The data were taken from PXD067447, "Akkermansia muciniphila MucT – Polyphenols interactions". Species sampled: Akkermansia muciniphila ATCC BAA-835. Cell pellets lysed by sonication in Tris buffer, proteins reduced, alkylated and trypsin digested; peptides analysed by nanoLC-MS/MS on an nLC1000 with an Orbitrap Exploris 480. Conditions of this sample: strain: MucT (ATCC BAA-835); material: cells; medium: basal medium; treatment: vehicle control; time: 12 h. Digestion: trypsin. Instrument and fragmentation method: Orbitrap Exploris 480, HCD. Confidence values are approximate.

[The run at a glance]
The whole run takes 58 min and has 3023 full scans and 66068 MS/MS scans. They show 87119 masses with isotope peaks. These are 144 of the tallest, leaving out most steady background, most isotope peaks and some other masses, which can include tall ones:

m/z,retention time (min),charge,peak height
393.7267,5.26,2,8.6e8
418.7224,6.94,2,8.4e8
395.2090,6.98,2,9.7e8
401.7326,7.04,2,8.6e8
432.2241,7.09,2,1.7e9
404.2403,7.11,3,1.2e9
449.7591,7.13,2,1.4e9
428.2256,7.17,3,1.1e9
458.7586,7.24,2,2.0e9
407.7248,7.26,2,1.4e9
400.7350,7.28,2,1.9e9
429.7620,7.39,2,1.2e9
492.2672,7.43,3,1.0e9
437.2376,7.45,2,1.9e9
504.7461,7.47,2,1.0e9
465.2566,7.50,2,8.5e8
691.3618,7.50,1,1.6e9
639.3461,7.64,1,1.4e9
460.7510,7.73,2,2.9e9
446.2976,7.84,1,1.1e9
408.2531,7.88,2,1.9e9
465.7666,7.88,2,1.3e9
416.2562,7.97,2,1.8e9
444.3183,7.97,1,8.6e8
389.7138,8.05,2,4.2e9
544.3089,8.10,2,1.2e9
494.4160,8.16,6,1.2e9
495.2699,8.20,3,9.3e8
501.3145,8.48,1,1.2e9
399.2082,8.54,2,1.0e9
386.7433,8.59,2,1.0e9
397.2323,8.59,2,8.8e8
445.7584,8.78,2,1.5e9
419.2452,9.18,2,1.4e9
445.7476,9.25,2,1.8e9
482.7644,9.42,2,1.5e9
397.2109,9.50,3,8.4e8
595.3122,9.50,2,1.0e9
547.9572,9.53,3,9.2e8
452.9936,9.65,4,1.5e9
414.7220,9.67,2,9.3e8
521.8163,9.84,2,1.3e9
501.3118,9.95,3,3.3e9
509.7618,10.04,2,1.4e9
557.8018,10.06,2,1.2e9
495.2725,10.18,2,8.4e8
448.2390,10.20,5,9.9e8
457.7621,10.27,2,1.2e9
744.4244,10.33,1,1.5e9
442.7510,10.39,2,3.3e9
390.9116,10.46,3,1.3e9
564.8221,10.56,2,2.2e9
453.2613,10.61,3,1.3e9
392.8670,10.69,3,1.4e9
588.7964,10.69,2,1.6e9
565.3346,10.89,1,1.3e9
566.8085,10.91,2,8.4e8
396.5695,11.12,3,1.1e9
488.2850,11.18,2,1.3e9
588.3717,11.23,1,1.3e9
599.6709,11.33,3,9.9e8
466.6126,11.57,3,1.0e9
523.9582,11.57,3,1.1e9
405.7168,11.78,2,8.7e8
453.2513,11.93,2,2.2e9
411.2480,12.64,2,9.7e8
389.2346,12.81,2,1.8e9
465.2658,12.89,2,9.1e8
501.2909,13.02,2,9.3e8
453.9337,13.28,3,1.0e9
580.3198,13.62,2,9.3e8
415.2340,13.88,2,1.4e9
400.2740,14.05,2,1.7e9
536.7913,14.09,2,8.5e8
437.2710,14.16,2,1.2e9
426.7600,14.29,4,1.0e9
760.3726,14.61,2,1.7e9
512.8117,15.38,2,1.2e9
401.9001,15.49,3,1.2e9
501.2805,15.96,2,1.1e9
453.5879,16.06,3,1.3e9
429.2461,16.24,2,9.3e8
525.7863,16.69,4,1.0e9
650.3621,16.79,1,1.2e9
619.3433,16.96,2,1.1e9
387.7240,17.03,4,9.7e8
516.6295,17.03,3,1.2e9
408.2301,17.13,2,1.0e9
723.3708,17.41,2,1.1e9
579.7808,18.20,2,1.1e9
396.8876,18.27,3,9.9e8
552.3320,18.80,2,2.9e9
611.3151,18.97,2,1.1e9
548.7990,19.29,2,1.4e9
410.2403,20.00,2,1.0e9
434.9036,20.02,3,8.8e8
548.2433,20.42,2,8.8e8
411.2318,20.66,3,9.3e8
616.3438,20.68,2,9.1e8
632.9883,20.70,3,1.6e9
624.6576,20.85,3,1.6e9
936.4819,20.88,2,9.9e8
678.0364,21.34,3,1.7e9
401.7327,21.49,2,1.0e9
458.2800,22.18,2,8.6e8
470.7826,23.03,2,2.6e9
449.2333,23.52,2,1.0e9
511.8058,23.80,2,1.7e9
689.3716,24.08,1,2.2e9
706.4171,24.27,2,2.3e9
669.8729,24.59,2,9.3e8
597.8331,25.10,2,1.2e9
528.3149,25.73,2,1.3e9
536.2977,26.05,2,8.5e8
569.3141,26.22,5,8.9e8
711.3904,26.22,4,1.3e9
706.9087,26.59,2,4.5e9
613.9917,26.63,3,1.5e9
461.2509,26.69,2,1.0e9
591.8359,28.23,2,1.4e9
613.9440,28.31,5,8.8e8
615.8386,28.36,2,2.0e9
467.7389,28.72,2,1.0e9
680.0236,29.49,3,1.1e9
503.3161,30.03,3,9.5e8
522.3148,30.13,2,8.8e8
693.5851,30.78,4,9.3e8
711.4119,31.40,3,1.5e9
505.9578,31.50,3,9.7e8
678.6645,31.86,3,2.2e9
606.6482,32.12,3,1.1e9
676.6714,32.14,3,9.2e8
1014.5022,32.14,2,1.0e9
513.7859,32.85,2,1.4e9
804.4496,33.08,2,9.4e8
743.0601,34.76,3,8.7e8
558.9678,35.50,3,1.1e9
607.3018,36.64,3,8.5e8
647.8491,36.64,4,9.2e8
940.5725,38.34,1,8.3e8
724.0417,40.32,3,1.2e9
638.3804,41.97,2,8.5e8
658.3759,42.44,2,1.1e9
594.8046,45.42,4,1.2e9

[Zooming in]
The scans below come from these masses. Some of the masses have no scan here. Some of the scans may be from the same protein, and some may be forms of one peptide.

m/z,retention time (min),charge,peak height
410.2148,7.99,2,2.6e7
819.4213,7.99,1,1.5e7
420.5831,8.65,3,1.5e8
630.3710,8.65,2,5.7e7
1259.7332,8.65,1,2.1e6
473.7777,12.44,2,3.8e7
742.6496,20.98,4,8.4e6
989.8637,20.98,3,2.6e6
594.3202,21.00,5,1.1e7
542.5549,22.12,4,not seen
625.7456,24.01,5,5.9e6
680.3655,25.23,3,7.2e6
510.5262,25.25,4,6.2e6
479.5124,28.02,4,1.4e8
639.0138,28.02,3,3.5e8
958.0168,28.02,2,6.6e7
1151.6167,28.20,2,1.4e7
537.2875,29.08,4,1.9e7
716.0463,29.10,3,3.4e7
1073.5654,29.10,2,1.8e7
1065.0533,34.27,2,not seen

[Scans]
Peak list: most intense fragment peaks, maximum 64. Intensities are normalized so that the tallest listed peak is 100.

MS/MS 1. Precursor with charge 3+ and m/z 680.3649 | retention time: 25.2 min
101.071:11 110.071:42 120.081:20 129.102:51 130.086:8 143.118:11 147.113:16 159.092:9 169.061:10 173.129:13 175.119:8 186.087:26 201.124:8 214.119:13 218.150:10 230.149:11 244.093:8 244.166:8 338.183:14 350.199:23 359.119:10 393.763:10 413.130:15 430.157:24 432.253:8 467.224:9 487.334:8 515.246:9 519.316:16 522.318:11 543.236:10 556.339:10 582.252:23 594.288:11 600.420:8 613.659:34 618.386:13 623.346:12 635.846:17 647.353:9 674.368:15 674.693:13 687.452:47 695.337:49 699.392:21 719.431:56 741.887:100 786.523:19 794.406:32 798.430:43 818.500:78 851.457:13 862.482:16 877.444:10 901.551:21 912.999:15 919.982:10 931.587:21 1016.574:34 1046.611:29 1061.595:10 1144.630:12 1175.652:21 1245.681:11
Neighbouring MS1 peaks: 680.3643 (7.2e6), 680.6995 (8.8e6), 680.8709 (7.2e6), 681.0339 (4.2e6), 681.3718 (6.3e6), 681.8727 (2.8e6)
What it could be: {"SLHEDIVTQDDVSIRIAK": 0.99}
Protein: Transcriptional regulator, DeoR family (Amuc_0468, B2UNT6)
Explained peaks:
y1: 147.113
y2: 218.150
y4: 487.334
y5: 600.420
y6: 687.452
y7: 786.523
y7 2+: 393.763
y8: 901.551
y9: 1016.574
y10: 1144.630
y11: 1245.681
y11 2+: 623.346
y15 2+: 851.457
y16 2+: 919.982
y16 3+: 613.659
b2: 201.124
b3: 338.183
b4: 467.224
b5: 582.252
b6: 695.337
b7: 794.406
y1-H2O: 129.102
y1-NH3: 130.086
b8-H2O: 877.444
a2: 173.129
prec-H2O 3+: 674.368
prec-NH3 3+: 674.693
internal-QDD: 359.119
Imm-Q: 101.071
Imm-H: 110.071

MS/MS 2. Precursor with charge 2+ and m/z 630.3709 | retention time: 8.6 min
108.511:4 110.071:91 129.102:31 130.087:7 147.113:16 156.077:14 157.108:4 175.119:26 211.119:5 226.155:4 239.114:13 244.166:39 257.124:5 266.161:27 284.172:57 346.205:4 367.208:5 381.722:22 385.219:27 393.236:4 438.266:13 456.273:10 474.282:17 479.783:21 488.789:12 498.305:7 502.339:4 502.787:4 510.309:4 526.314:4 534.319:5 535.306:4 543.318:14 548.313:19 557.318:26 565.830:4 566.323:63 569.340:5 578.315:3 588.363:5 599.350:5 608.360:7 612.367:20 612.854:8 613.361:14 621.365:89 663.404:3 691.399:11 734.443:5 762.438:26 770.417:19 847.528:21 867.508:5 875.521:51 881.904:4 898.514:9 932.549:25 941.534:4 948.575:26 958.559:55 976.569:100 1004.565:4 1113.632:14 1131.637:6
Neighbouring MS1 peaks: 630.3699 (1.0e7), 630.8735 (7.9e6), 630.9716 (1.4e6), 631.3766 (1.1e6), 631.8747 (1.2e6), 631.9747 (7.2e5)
What it could be: {"RVHGGALALTHK": 0.99}
Protein: Transcriptional regulator, DeoR family (Amuc_0468, B2UNT6)
Explained peaks:
y1: 147.113
y2: 284.172
y3: 385.219
y4: 498.305
y5: 569.340
y9: 867.508
y10: 1004.565
y10 2+: 502.787
b3: 393.236
b6: 578.315
b7: 691.399
b7 2+: 346.205
b8: 762.438
b8 2+: 381.722
b9: 875.521
b9 2+: 438.266
b10: 976.569
b10 2+: 488.789
b11: 1113.632
b11 2+: 557.318
y1-H2O: 129.102
y1-NH3: 130.087
y2-H2O: 266.161
y3-H2O: 367.208
y11-H2O 2+: 543.318
b10-H2O: 958.559
b10-H2O 2+: 479.783
b11-H2O 2+: 548.313
a7: 663.404
a8: 734.443
a9: 847.528
a10: 948.575
prec-H2O 2+: 621.365
internal-TH-CO: 211.119
internal-TH: 239.114
Imm-H: 110.071

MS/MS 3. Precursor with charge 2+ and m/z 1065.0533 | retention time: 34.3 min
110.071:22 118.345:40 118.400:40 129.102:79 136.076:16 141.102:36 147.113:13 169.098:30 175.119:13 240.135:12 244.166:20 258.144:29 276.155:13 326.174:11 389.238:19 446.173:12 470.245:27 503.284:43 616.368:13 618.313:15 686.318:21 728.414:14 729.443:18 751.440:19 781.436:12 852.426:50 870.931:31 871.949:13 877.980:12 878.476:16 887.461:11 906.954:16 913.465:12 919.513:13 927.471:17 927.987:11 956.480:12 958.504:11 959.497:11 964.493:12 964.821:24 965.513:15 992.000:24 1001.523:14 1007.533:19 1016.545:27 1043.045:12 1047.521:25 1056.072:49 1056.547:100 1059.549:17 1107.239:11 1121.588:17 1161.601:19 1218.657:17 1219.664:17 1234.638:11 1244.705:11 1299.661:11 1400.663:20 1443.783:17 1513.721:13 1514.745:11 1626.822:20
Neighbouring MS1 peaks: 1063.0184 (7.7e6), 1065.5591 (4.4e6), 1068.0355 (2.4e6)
What it could be: {"[Gln->pyro-Glu]-QMKVTDETVRNDLINLEK": 0.99}
Protein: Transcriptional regulator, DeoR family (Amuc_0468, B2UNT6)
Explained peaks:
y1: 147.113
y2: 276.155
y3: 389.238
y4: 503.284
y5: 616.368
y6: 729.443
y8: 958.504
y12: 1443.783
b4: 470.245
b6: 686.318
b12: 1400.663
b13: 1513.721
b14: 1626.822
b15 2+: 870.931
b16 2+: 927.471
b17 2+: 992.000
y1-H2O: 129.102
y2-H2O: 258.144
prec-NH3 2+: 1056.547

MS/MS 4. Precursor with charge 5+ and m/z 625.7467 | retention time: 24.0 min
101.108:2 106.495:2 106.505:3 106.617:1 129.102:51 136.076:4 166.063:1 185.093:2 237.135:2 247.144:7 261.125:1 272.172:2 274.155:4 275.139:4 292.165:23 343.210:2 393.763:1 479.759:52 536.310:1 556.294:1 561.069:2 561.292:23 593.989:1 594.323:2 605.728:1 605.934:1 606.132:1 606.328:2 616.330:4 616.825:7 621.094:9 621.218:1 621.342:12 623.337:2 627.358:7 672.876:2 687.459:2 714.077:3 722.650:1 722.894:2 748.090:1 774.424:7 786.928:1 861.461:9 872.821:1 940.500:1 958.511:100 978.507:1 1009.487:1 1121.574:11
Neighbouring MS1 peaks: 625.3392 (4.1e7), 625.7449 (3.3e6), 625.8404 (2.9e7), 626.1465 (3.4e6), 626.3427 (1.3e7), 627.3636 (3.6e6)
What it could be: {"VHGGALALTHKSLHEDIVTQDDVSIRIAK isolated at M+1": 0.90}
Protein: Transcriptional regulator, DeoR family (Amuc_0468, B2UNT6)
Explained peaks:
y6: 687.459
y7 2+: 393.763
y11 2+: 623.337
y12 2+: 672.876
y14 2+: 786.928
y28 5+: 605.728
b2: 237.135
b7: 606.328
b16 3+: 556.294
b17 3+: 593.989
y1-H2O: 129.102
Imm-K: 101.108
b17 3+ 13C: 594.323
y28 5+ 13C: 605.934
y28 5+ 13C2: 606.132

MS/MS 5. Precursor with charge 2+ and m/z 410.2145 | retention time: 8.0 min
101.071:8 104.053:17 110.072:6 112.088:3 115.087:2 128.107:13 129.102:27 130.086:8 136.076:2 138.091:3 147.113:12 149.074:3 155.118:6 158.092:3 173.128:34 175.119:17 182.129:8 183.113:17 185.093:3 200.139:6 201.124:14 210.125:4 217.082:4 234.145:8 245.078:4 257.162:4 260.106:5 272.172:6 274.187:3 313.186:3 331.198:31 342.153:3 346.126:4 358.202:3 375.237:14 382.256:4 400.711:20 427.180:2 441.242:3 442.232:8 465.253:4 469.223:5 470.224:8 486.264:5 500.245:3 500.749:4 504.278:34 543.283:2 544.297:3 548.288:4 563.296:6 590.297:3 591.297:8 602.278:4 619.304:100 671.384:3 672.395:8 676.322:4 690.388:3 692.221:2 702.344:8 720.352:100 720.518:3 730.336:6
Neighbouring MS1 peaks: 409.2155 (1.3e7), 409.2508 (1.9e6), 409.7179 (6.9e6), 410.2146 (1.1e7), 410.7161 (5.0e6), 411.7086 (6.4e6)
What it could be: {"VTDETVR": 0.98}
Protein: Transcriptional regulator, DeoR family (Amuc_0468, B2UNT6)
Explained peaks:
y1: 175.119
y2: 274.187
y3: 375.237
y4: 504.278
y5: 619.304
y6: 720.352
b2: 201.124
y1-NH3: 158.092
y2-NH3: 257.162
y4-H2O: 486.264
y5-NH3: 602.278
y6-H2O: 702.344
b2-H2O: 183.113
b4-H2O: 427.180
a2: 173.128
internal-TD: 217.082
internal-DE: 245.078
internal-TDE: 346.126
Imm-R-NH3: 112.088

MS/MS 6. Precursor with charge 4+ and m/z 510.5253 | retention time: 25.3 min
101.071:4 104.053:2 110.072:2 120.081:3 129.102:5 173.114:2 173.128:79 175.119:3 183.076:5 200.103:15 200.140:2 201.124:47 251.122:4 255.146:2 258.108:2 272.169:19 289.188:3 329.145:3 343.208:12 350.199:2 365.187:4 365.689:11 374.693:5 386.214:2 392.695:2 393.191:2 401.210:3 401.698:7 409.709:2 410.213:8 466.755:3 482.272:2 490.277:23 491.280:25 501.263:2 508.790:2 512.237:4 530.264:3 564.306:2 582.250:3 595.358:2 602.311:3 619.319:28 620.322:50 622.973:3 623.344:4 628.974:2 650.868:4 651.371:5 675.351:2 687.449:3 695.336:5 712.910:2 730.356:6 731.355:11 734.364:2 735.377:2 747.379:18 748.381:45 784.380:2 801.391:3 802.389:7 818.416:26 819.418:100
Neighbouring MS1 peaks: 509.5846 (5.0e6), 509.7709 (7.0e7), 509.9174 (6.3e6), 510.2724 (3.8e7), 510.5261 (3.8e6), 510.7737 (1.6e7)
Same neutral mass as scan 1, at another charge and at about the same time. The peaks in common include scan 1's b2, b5, b6, y6 and y11 2+.
What it could be: {"SLHEDIVTQDDVSIRIAK": 0.90}
Protein: Transcriptional regulator, DeoR family (Amuc_0468, B2UNT6)
Explained peaks:
y6: 687.449
y9 2+: 508.790
y11 2+: 623.344
b2: 201.124
b5: 582.250
b6: 695.336
y1-H2O: 129.102
y2-H2O: 200.140
y10-NH3 2+: 564.306
a2: 173.128
Imm-Q: 101.071
Imm-H: 110.072
Probably mixed in: SLAQEFAPR, charge 2, m/z 509.77; its peaks: y1 175.119, y2 272.169, y3 343.208, y4 490.277, y5 619.319, y6 747.379, y7 818.416

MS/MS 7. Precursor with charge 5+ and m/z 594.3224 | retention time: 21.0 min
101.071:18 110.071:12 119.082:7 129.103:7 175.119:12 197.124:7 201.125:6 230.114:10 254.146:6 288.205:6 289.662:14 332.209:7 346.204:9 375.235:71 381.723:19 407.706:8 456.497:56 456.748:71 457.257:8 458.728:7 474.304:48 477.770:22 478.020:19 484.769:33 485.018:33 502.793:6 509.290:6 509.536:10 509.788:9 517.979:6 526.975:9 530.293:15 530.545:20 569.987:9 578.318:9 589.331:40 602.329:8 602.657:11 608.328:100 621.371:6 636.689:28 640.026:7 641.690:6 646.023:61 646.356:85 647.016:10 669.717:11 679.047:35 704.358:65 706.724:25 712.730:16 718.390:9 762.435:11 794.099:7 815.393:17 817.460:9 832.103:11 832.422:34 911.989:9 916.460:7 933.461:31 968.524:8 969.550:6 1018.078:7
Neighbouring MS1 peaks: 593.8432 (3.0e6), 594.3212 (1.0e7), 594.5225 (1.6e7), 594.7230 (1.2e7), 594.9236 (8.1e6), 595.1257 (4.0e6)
Relative to scan 2, this peptide measures about 1707.85 Da heavier. The peaks in common include that scan's b6, b7 2+, b8 and b8 2+.
What it could be: {"RVHGGALALTHKSLHEDIVTQDDVSIR": 0.99}
Protein: Transcriptional regulator, DeoR family (Amuc_0468, B2UNT6)
Explained peaks:
y1: 175.119
y2: 288.205
y3: 375.235
y4: 474.304
y5: 589.331
y6: 704.358
y7: 832.422
y8: 933.461
b3 2+: 197.124
b5 2+: 254.146
b6: 578.318
b6 2+: 289.662
b7 2+: 346.204
b8: 762.435
b8 2+: 381.723
b12 2+: 621.371
b15 3+: 526.975
b16 3+: 569.987
b17 2+: 911.989
b17 3+: 608.328
b18 2+: 968.524
b18 3+: 646.023
b19 2+: 1018.078
b19 3+: 679.047
b20 3+: 712.730
b23 3+: 832.103
y7-NH3: 815.393
y7-H2O 2+: 407.706
y8-NH3 2+: 458.728
internal-SL: 201.125
internal-TQ: 230.114
Imm-Q: 101.071
Imm-H: 110.071
b18 3+ 13C: 646.356

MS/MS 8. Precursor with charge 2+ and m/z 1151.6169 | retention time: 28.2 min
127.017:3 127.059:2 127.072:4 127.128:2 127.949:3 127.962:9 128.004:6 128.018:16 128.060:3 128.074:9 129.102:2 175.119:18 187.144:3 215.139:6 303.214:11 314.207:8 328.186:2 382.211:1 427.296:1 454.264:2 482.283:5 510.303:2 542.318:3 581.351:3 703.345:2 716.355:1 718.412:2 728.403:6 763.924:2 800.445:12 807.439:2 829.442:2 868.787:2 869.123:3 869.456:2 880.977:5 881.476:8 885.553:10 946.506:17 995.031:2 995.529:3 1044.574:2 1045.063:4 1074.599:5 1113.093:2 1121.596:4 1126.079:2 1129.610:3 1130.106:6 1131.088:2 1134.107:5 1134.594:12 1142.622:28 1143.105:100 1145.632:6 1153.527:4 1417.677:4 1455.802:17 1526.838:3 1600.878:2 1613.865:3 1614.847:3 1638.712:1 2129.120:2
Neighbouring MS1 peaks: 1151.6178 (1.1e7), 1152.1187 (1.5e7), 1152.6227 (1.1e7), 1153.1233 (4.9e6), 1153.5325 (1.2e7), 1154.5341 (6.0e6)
What it could be: {"QMKVTDETVRNDLINLEKR": 0.60, "another sequence or form": 0.40}
Protein: Transcriptional regulator, DeoR family (Amuc_0468, B2UNT6), if the peptide is right
Explained peaks:
y1: 175.119
y2: 303.214
y7: 885.553
y13 2+: 800.445
b6: 703.345
b12: 1417.677
prec-NH3 2+: 1143.105

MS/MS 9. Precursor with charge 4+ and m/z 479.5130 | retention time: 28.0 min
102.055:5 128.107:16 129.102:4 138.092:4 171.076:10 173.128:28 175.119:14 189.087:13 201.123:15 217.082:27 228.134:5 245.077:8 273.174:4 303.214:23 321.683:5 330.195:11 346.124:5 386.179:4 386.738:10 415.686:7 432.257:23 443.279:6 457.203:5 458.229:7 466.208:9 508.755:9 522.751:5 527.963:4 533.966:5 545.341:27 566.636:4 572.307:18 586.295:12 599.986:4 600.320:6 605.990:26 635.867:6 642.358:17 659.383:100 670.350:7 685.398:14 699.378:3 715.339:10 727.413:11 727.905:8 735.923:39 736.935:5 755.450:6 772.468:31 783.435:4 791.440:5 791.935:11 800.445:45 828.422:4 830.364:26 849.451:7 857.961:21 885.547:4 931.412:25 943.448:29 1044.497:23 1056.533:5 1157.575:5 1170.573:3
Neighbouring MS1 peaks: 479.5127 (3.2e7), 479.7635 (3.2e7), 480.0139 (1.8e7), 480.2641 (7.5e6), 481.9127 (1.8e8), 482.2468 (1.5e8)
What it could be: {"VTDETVRNDLINLEKR": 0.99}
Protein: Transcriptional regulator, DeoR family (Amuc_0468, B2UNT6)
Explained peaks:
y1: 175.119
y2: 303.214
y3: 432.257
y4: 545.341
y4 2+: 273.174
y5: 659.383
y5 2+: 330.195
y6: 772.468
y6 2+: 386.738
y7: 885.547
y7 2+: 443.279
y10 2+: 635.867
y11 2+: 685.398
y12 2+: 735.923
y13 2+: 800.445
y13 3+: 533.966
y14 2+: 857.961
y14 3+: 572.307
y15 3+: 605.990
b2: 201.123
b8 2+: 458.229
y5-NH3: 642.358
y5-NH3 2+: 321.683
y12-NH3 2+: 727.413
y13-H2O 2+: 791.440
y13-NH3 2+: 791.935
y14-NH3 2+: 849.451
a2: 173.128
internal-TD-CO: 189.087
internal-TD: 217.082
internal-IN: 228.134
internal-DE: 245.077
internal-TDE: 346.124
internal-RND: 386.179
Imm-E: 102.055

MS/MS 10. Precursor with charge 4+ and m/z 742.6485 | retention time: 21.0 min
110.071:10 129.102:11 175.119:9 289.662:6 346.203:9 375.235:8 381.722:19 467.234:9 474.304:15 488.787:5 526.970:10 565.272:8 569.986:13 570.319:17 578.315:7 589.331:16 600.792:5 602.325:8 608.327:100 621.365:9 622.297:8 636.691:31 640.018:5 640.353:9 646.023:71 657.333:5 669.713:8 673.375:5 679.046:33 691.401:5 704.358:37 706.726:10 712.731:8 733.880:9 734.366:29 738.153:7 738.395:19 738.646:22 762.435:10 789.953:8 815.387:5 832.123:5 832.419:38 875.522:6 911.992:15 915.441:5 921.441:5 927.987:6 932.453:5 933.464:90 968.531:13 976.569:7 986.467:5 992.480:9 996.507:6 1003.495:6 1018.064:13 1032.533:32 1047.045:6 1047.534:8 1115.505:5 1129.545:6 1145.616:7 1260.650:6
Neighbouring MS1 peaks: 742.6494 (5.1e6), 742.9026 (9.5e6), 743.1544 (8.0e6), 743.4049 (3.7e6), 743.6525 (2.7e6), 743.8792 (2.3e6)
The same neutral mass as scan 7, in a different charge state and at about the same time. Shared peaks include scan 7's b20 3+, y1, y3, y4, y5, y6, y7 and y8.
What it could be: {"RVHGGALALTHKSLHEDIVTQDDVSIR": 0.99}
Protein: Transcriptional regulator, DeoR family (Amuc_0468, B2UNT6)
Explained peaks:
y1: 175.119
y3: 375.235
y4: 474.304
y5: 589.331
y6: 704.358
y7: 832.419
y8: 933.464
y8 2+: 467.234
y9: 1032.533
y10: 1145.616
y11: 1260.650
y16 2+: 927.987
y17 2+: 996.507
y18 2+: 1047.045
b6: 578.315
b6 2+: 289.662
b7: 691.401
b7 2+: 346.203
b8: 762.435
b8 2+: 381.722
b9: 875.522
b10: 976.569
b10 2+: 488.787
b12 2+: 621.365
b15 2+: 789.953
b15 3+: 526.970
b16 3+: 569.986
b17 2+: 911.992
b17 3+: 608.327
b18 2+: 968.531
b18 3+: 646.023
b19 2+: 1018.064
b19 3+: 679.046
b20 3+: 712.731
y7-NH3: 815.387
prec-H2O 4+: 738.153
prec-NH3 4+: 738.395
Imm-H: 110.071
b16 3+ 13C: 570.319
prec-NH3 4+ 13C: 738.646

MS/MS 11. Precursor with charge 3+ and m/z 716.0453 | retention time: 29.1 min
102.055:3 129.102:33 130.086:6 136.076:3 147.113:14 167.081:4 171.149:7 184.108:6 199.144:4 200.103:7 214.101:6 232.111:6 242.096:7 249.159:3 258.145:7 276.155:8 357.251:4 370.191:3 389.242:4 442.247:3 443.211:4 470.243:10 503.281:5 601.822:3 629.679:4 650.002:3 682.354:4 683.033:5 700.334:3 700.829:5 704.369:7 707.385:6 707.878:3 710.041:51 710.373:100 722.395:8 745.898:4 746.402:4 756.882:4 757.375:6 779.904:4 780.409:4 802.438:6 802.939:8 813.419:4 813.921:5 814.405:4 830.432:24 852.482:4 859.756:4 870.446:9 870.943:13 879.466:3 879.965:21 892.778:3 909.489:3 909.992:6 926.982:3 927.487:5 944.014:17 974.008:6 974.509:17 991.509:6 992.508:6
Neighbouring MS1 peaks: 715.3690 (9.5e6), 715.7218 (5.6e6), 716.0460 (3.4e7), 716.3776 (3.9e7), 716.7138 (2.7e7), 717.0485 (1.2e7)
Relative to scan 3, the neutral mass is about 17.02 Da heavier. Shared peaks include scan 3's y1, y2, y3 and y4.
What it could be: {"QMKVTDETVRNDLINLEK": 0.99}
Protein: Transcriptional regulator, DeoR family (Amuc_0468, B2UNT6)
Explained peaks:
y1: 147.113
y2: 276.155
y3: 389.242
y4: 503.281
y12 2+: 722.395
y13 2+: 779.904
y14 2+: 830.432
y15 2+: 879.965
y16 2+: 944.014
y16 3+: 629.679
y1-H2O: 129.102
y1-NH3: 130.086
y2-H2O: 258.145
b2-H2O: 242.096
b3-H2O: 370.191
b4-NH3: 470.243
b12-H2O 2+: 700.334
b12-NH3 2+: 700.829
b13-H2O 2+: 756.882
b13-NH3 2+: 757.375
b14-H2O 2+: 813.419
b15-H2O 2+: 870.446
b16-H2O 2+: 926.982
b17-H2O 2+: 991.509
a2: 232.111
prec-H2O 3+: 710.041
prec-NH3 3+: 710.373
Imm-E: 102.055
y13 2+ 13C: 780.409
b14-H2O 2+ 13C: 813.921
b15-H2O 2+ 13C: 870.943
b16-H2O 2+ 13C: 927.487

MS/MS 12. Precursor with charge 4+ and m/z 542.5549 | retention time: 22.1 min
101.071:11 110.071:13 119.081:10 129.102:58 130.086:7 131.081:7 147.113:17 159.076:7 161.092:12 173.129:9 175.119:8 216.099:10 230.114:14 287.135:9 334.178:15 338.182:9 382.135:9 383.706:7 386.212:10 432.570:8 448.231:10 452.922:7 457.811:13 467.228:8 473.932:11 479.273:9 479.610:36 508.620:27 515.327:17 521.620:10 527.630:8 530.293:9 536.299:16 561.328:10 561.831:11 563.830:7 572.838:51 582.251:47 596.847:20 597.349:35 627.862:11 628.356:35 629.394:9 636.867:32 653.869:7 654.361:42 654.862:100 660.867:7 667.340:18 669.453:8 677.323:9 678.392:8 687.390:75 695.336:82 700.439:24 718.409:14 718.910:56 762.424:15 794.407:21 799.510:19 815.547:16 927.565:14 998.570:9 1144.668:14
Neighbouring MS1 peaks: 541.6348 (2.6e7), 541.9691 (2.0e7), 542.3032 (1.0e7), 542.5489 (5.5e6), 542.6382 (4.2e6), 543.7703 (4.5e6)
Relative to scan 1, this peptide measures about 128.12 Da heavier. Recurring here: that scan's b3, b4, b5, b6, b7 and y1. Moved by the same mass, divided by the ion's charge: scan 1's y7 2+ to 457.811 (y8 2+ here), y9 to 1144.668 (y10 here), y11 2+ to 687.390 (y12 2+ here).
What it could be: {"SLHEDIVTQDDVSIRIAKK": 0.90}
Protein: Transcriptional regulator, DeoR family (Amuc_0468, B2UNT6)
Explained peaks:
y1: 147.113
y7: 815.547
y8 2+: 457.811
y9 2+: 515.327
y10: 1144.668
y10 2+: 572.838
y11 2+: 636.867
y12 2+: 687.390
b3: 338.182
b4: 467.228
b5: 582.251
b6: 695.336
b7: 794.407
b8 2+: 448.231
y1-H2O: 129.102
y1-NH3: 130.086
y10-H2O 2+: 563.830
y11-H2O 2+: 627.862
y11-NH3 2+: 628.356
y12-H2O 2+: 678.392
b6-H2O: 677.323
a2: 173.129
a6: 667.340
internal-TQ: 230.114
internal-HED: 382.135
Imm-Q: 101.071
Imm-H: 110.071
Probably mixed in: SAGAVAINAIAK, charge 2, m/z 543.32; its peaks: b2 159.076, b3 216.099, b4 287.135, y6 629.394, y7 700.439, y10 927.565

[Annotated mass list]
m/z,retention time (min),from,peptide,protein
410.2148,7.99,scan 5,VTDETVR,"Transcriptional regulator, DeoR family (B2UNT6)"
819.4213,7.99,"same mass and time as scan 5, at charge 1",VTDETVR,"Transcriptional regulator, DeoR family (B2UNT6)"
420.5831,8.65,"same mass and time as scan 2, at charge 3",RVHGGALALTHK,"Transcriptional regulator, DeoR family (B2UNT6)"
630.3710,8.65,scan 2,RVHGGALALTHK,"Transcriptional regulator, DeoR family (B2UNT6)"
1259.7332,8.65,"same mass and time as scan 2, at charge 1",RVHGGALALTHK,"Transcriptional regulator, DeoR family (B2UNT6)"
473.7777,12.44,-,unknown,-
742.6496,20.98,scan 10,RVHGGALALTHKSLHEDIVTQDDVSIR,"Transcriptional regulator, DeoR family (B2UNT6)"
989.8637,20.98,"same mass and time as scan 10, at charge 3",RVHGGALALTHKSLHEDIVTQDDVSIR,"Transcriptional regulator, DeoR family (B2UNT6)"
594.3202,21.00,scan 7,RVHGGALALTHKSLHEDIVTQDDVSIR,"Transcriptional regulator, DeoR family (B2UNT6)"
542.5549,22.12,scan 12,SLHEDIVTQDDVSIRIAKK,"Transcriptional regulator, DeoR family (B2UNT6)"
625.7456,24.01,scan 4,VHGGALALTHKSLHEDIVTQDDVSIRIAK isolated at M+1,"Transcriptional regulator, DeoR family (B2UNT6)"
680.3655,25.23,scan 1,SLHEDIVTQDDVSIRIAK,"Transcriptional regulator, DeoR family (B2UNT6)"
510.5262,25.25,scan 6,SLHEDIVTQDDVSIRIAK,"Transcriptional regulator, DeoR family (B2UNT6)"
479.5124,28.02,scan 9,VTDETVRNDLINLEKR,"Transcriptional regulator, DeoR family (B2UNT6)"
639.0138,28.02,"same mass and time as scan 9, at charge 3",VTDETVRNDLINLEKR,"Transcriptional regulator, DeoR family (B2UNT6)"
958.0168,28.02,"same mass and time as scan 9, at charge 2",VTDETVRNDLINLEKR,"Transcriptional regulator, DeoR family (B2UNT6)"
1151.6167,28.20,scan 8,QMKVTDETVRNDLINLEKR (uncertain),"Transcriptional regulator, DeoR family (B2UNT6), if the peptide is right"
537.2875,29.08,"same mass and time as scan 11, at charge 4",QMKVTDETVRNDLINLEK,"Transcriptional regulator, DeoR family (B2UNT6)"
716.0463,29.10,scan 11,QMKVTDETVRNDLINLEK,"Transcriptional regulator, DeoR family (B2UNT6)"
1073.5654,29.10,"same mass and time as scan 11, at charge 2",QMKVTDETVRNDLINLEK,"Transcriptional regulator, DeoR family (B2UNT6)"
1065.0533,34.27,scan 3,[Gln->pyro-Glu]-QMKVTDETVRNDLINLEK,"Transcriptional regulator, DeoR family (B2UNT6)"

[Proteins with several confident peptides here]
- Scans 1, 2, 3, 4, 5, 6, 7, 9, 10, 11 and 12: 8 peptides of Transcriptional regulator, DeoR family (Amuc_0468, B2UNT6). These scans cover residues 29-47 and 52-82 of its 249 residues. Scan 8 may belong here too.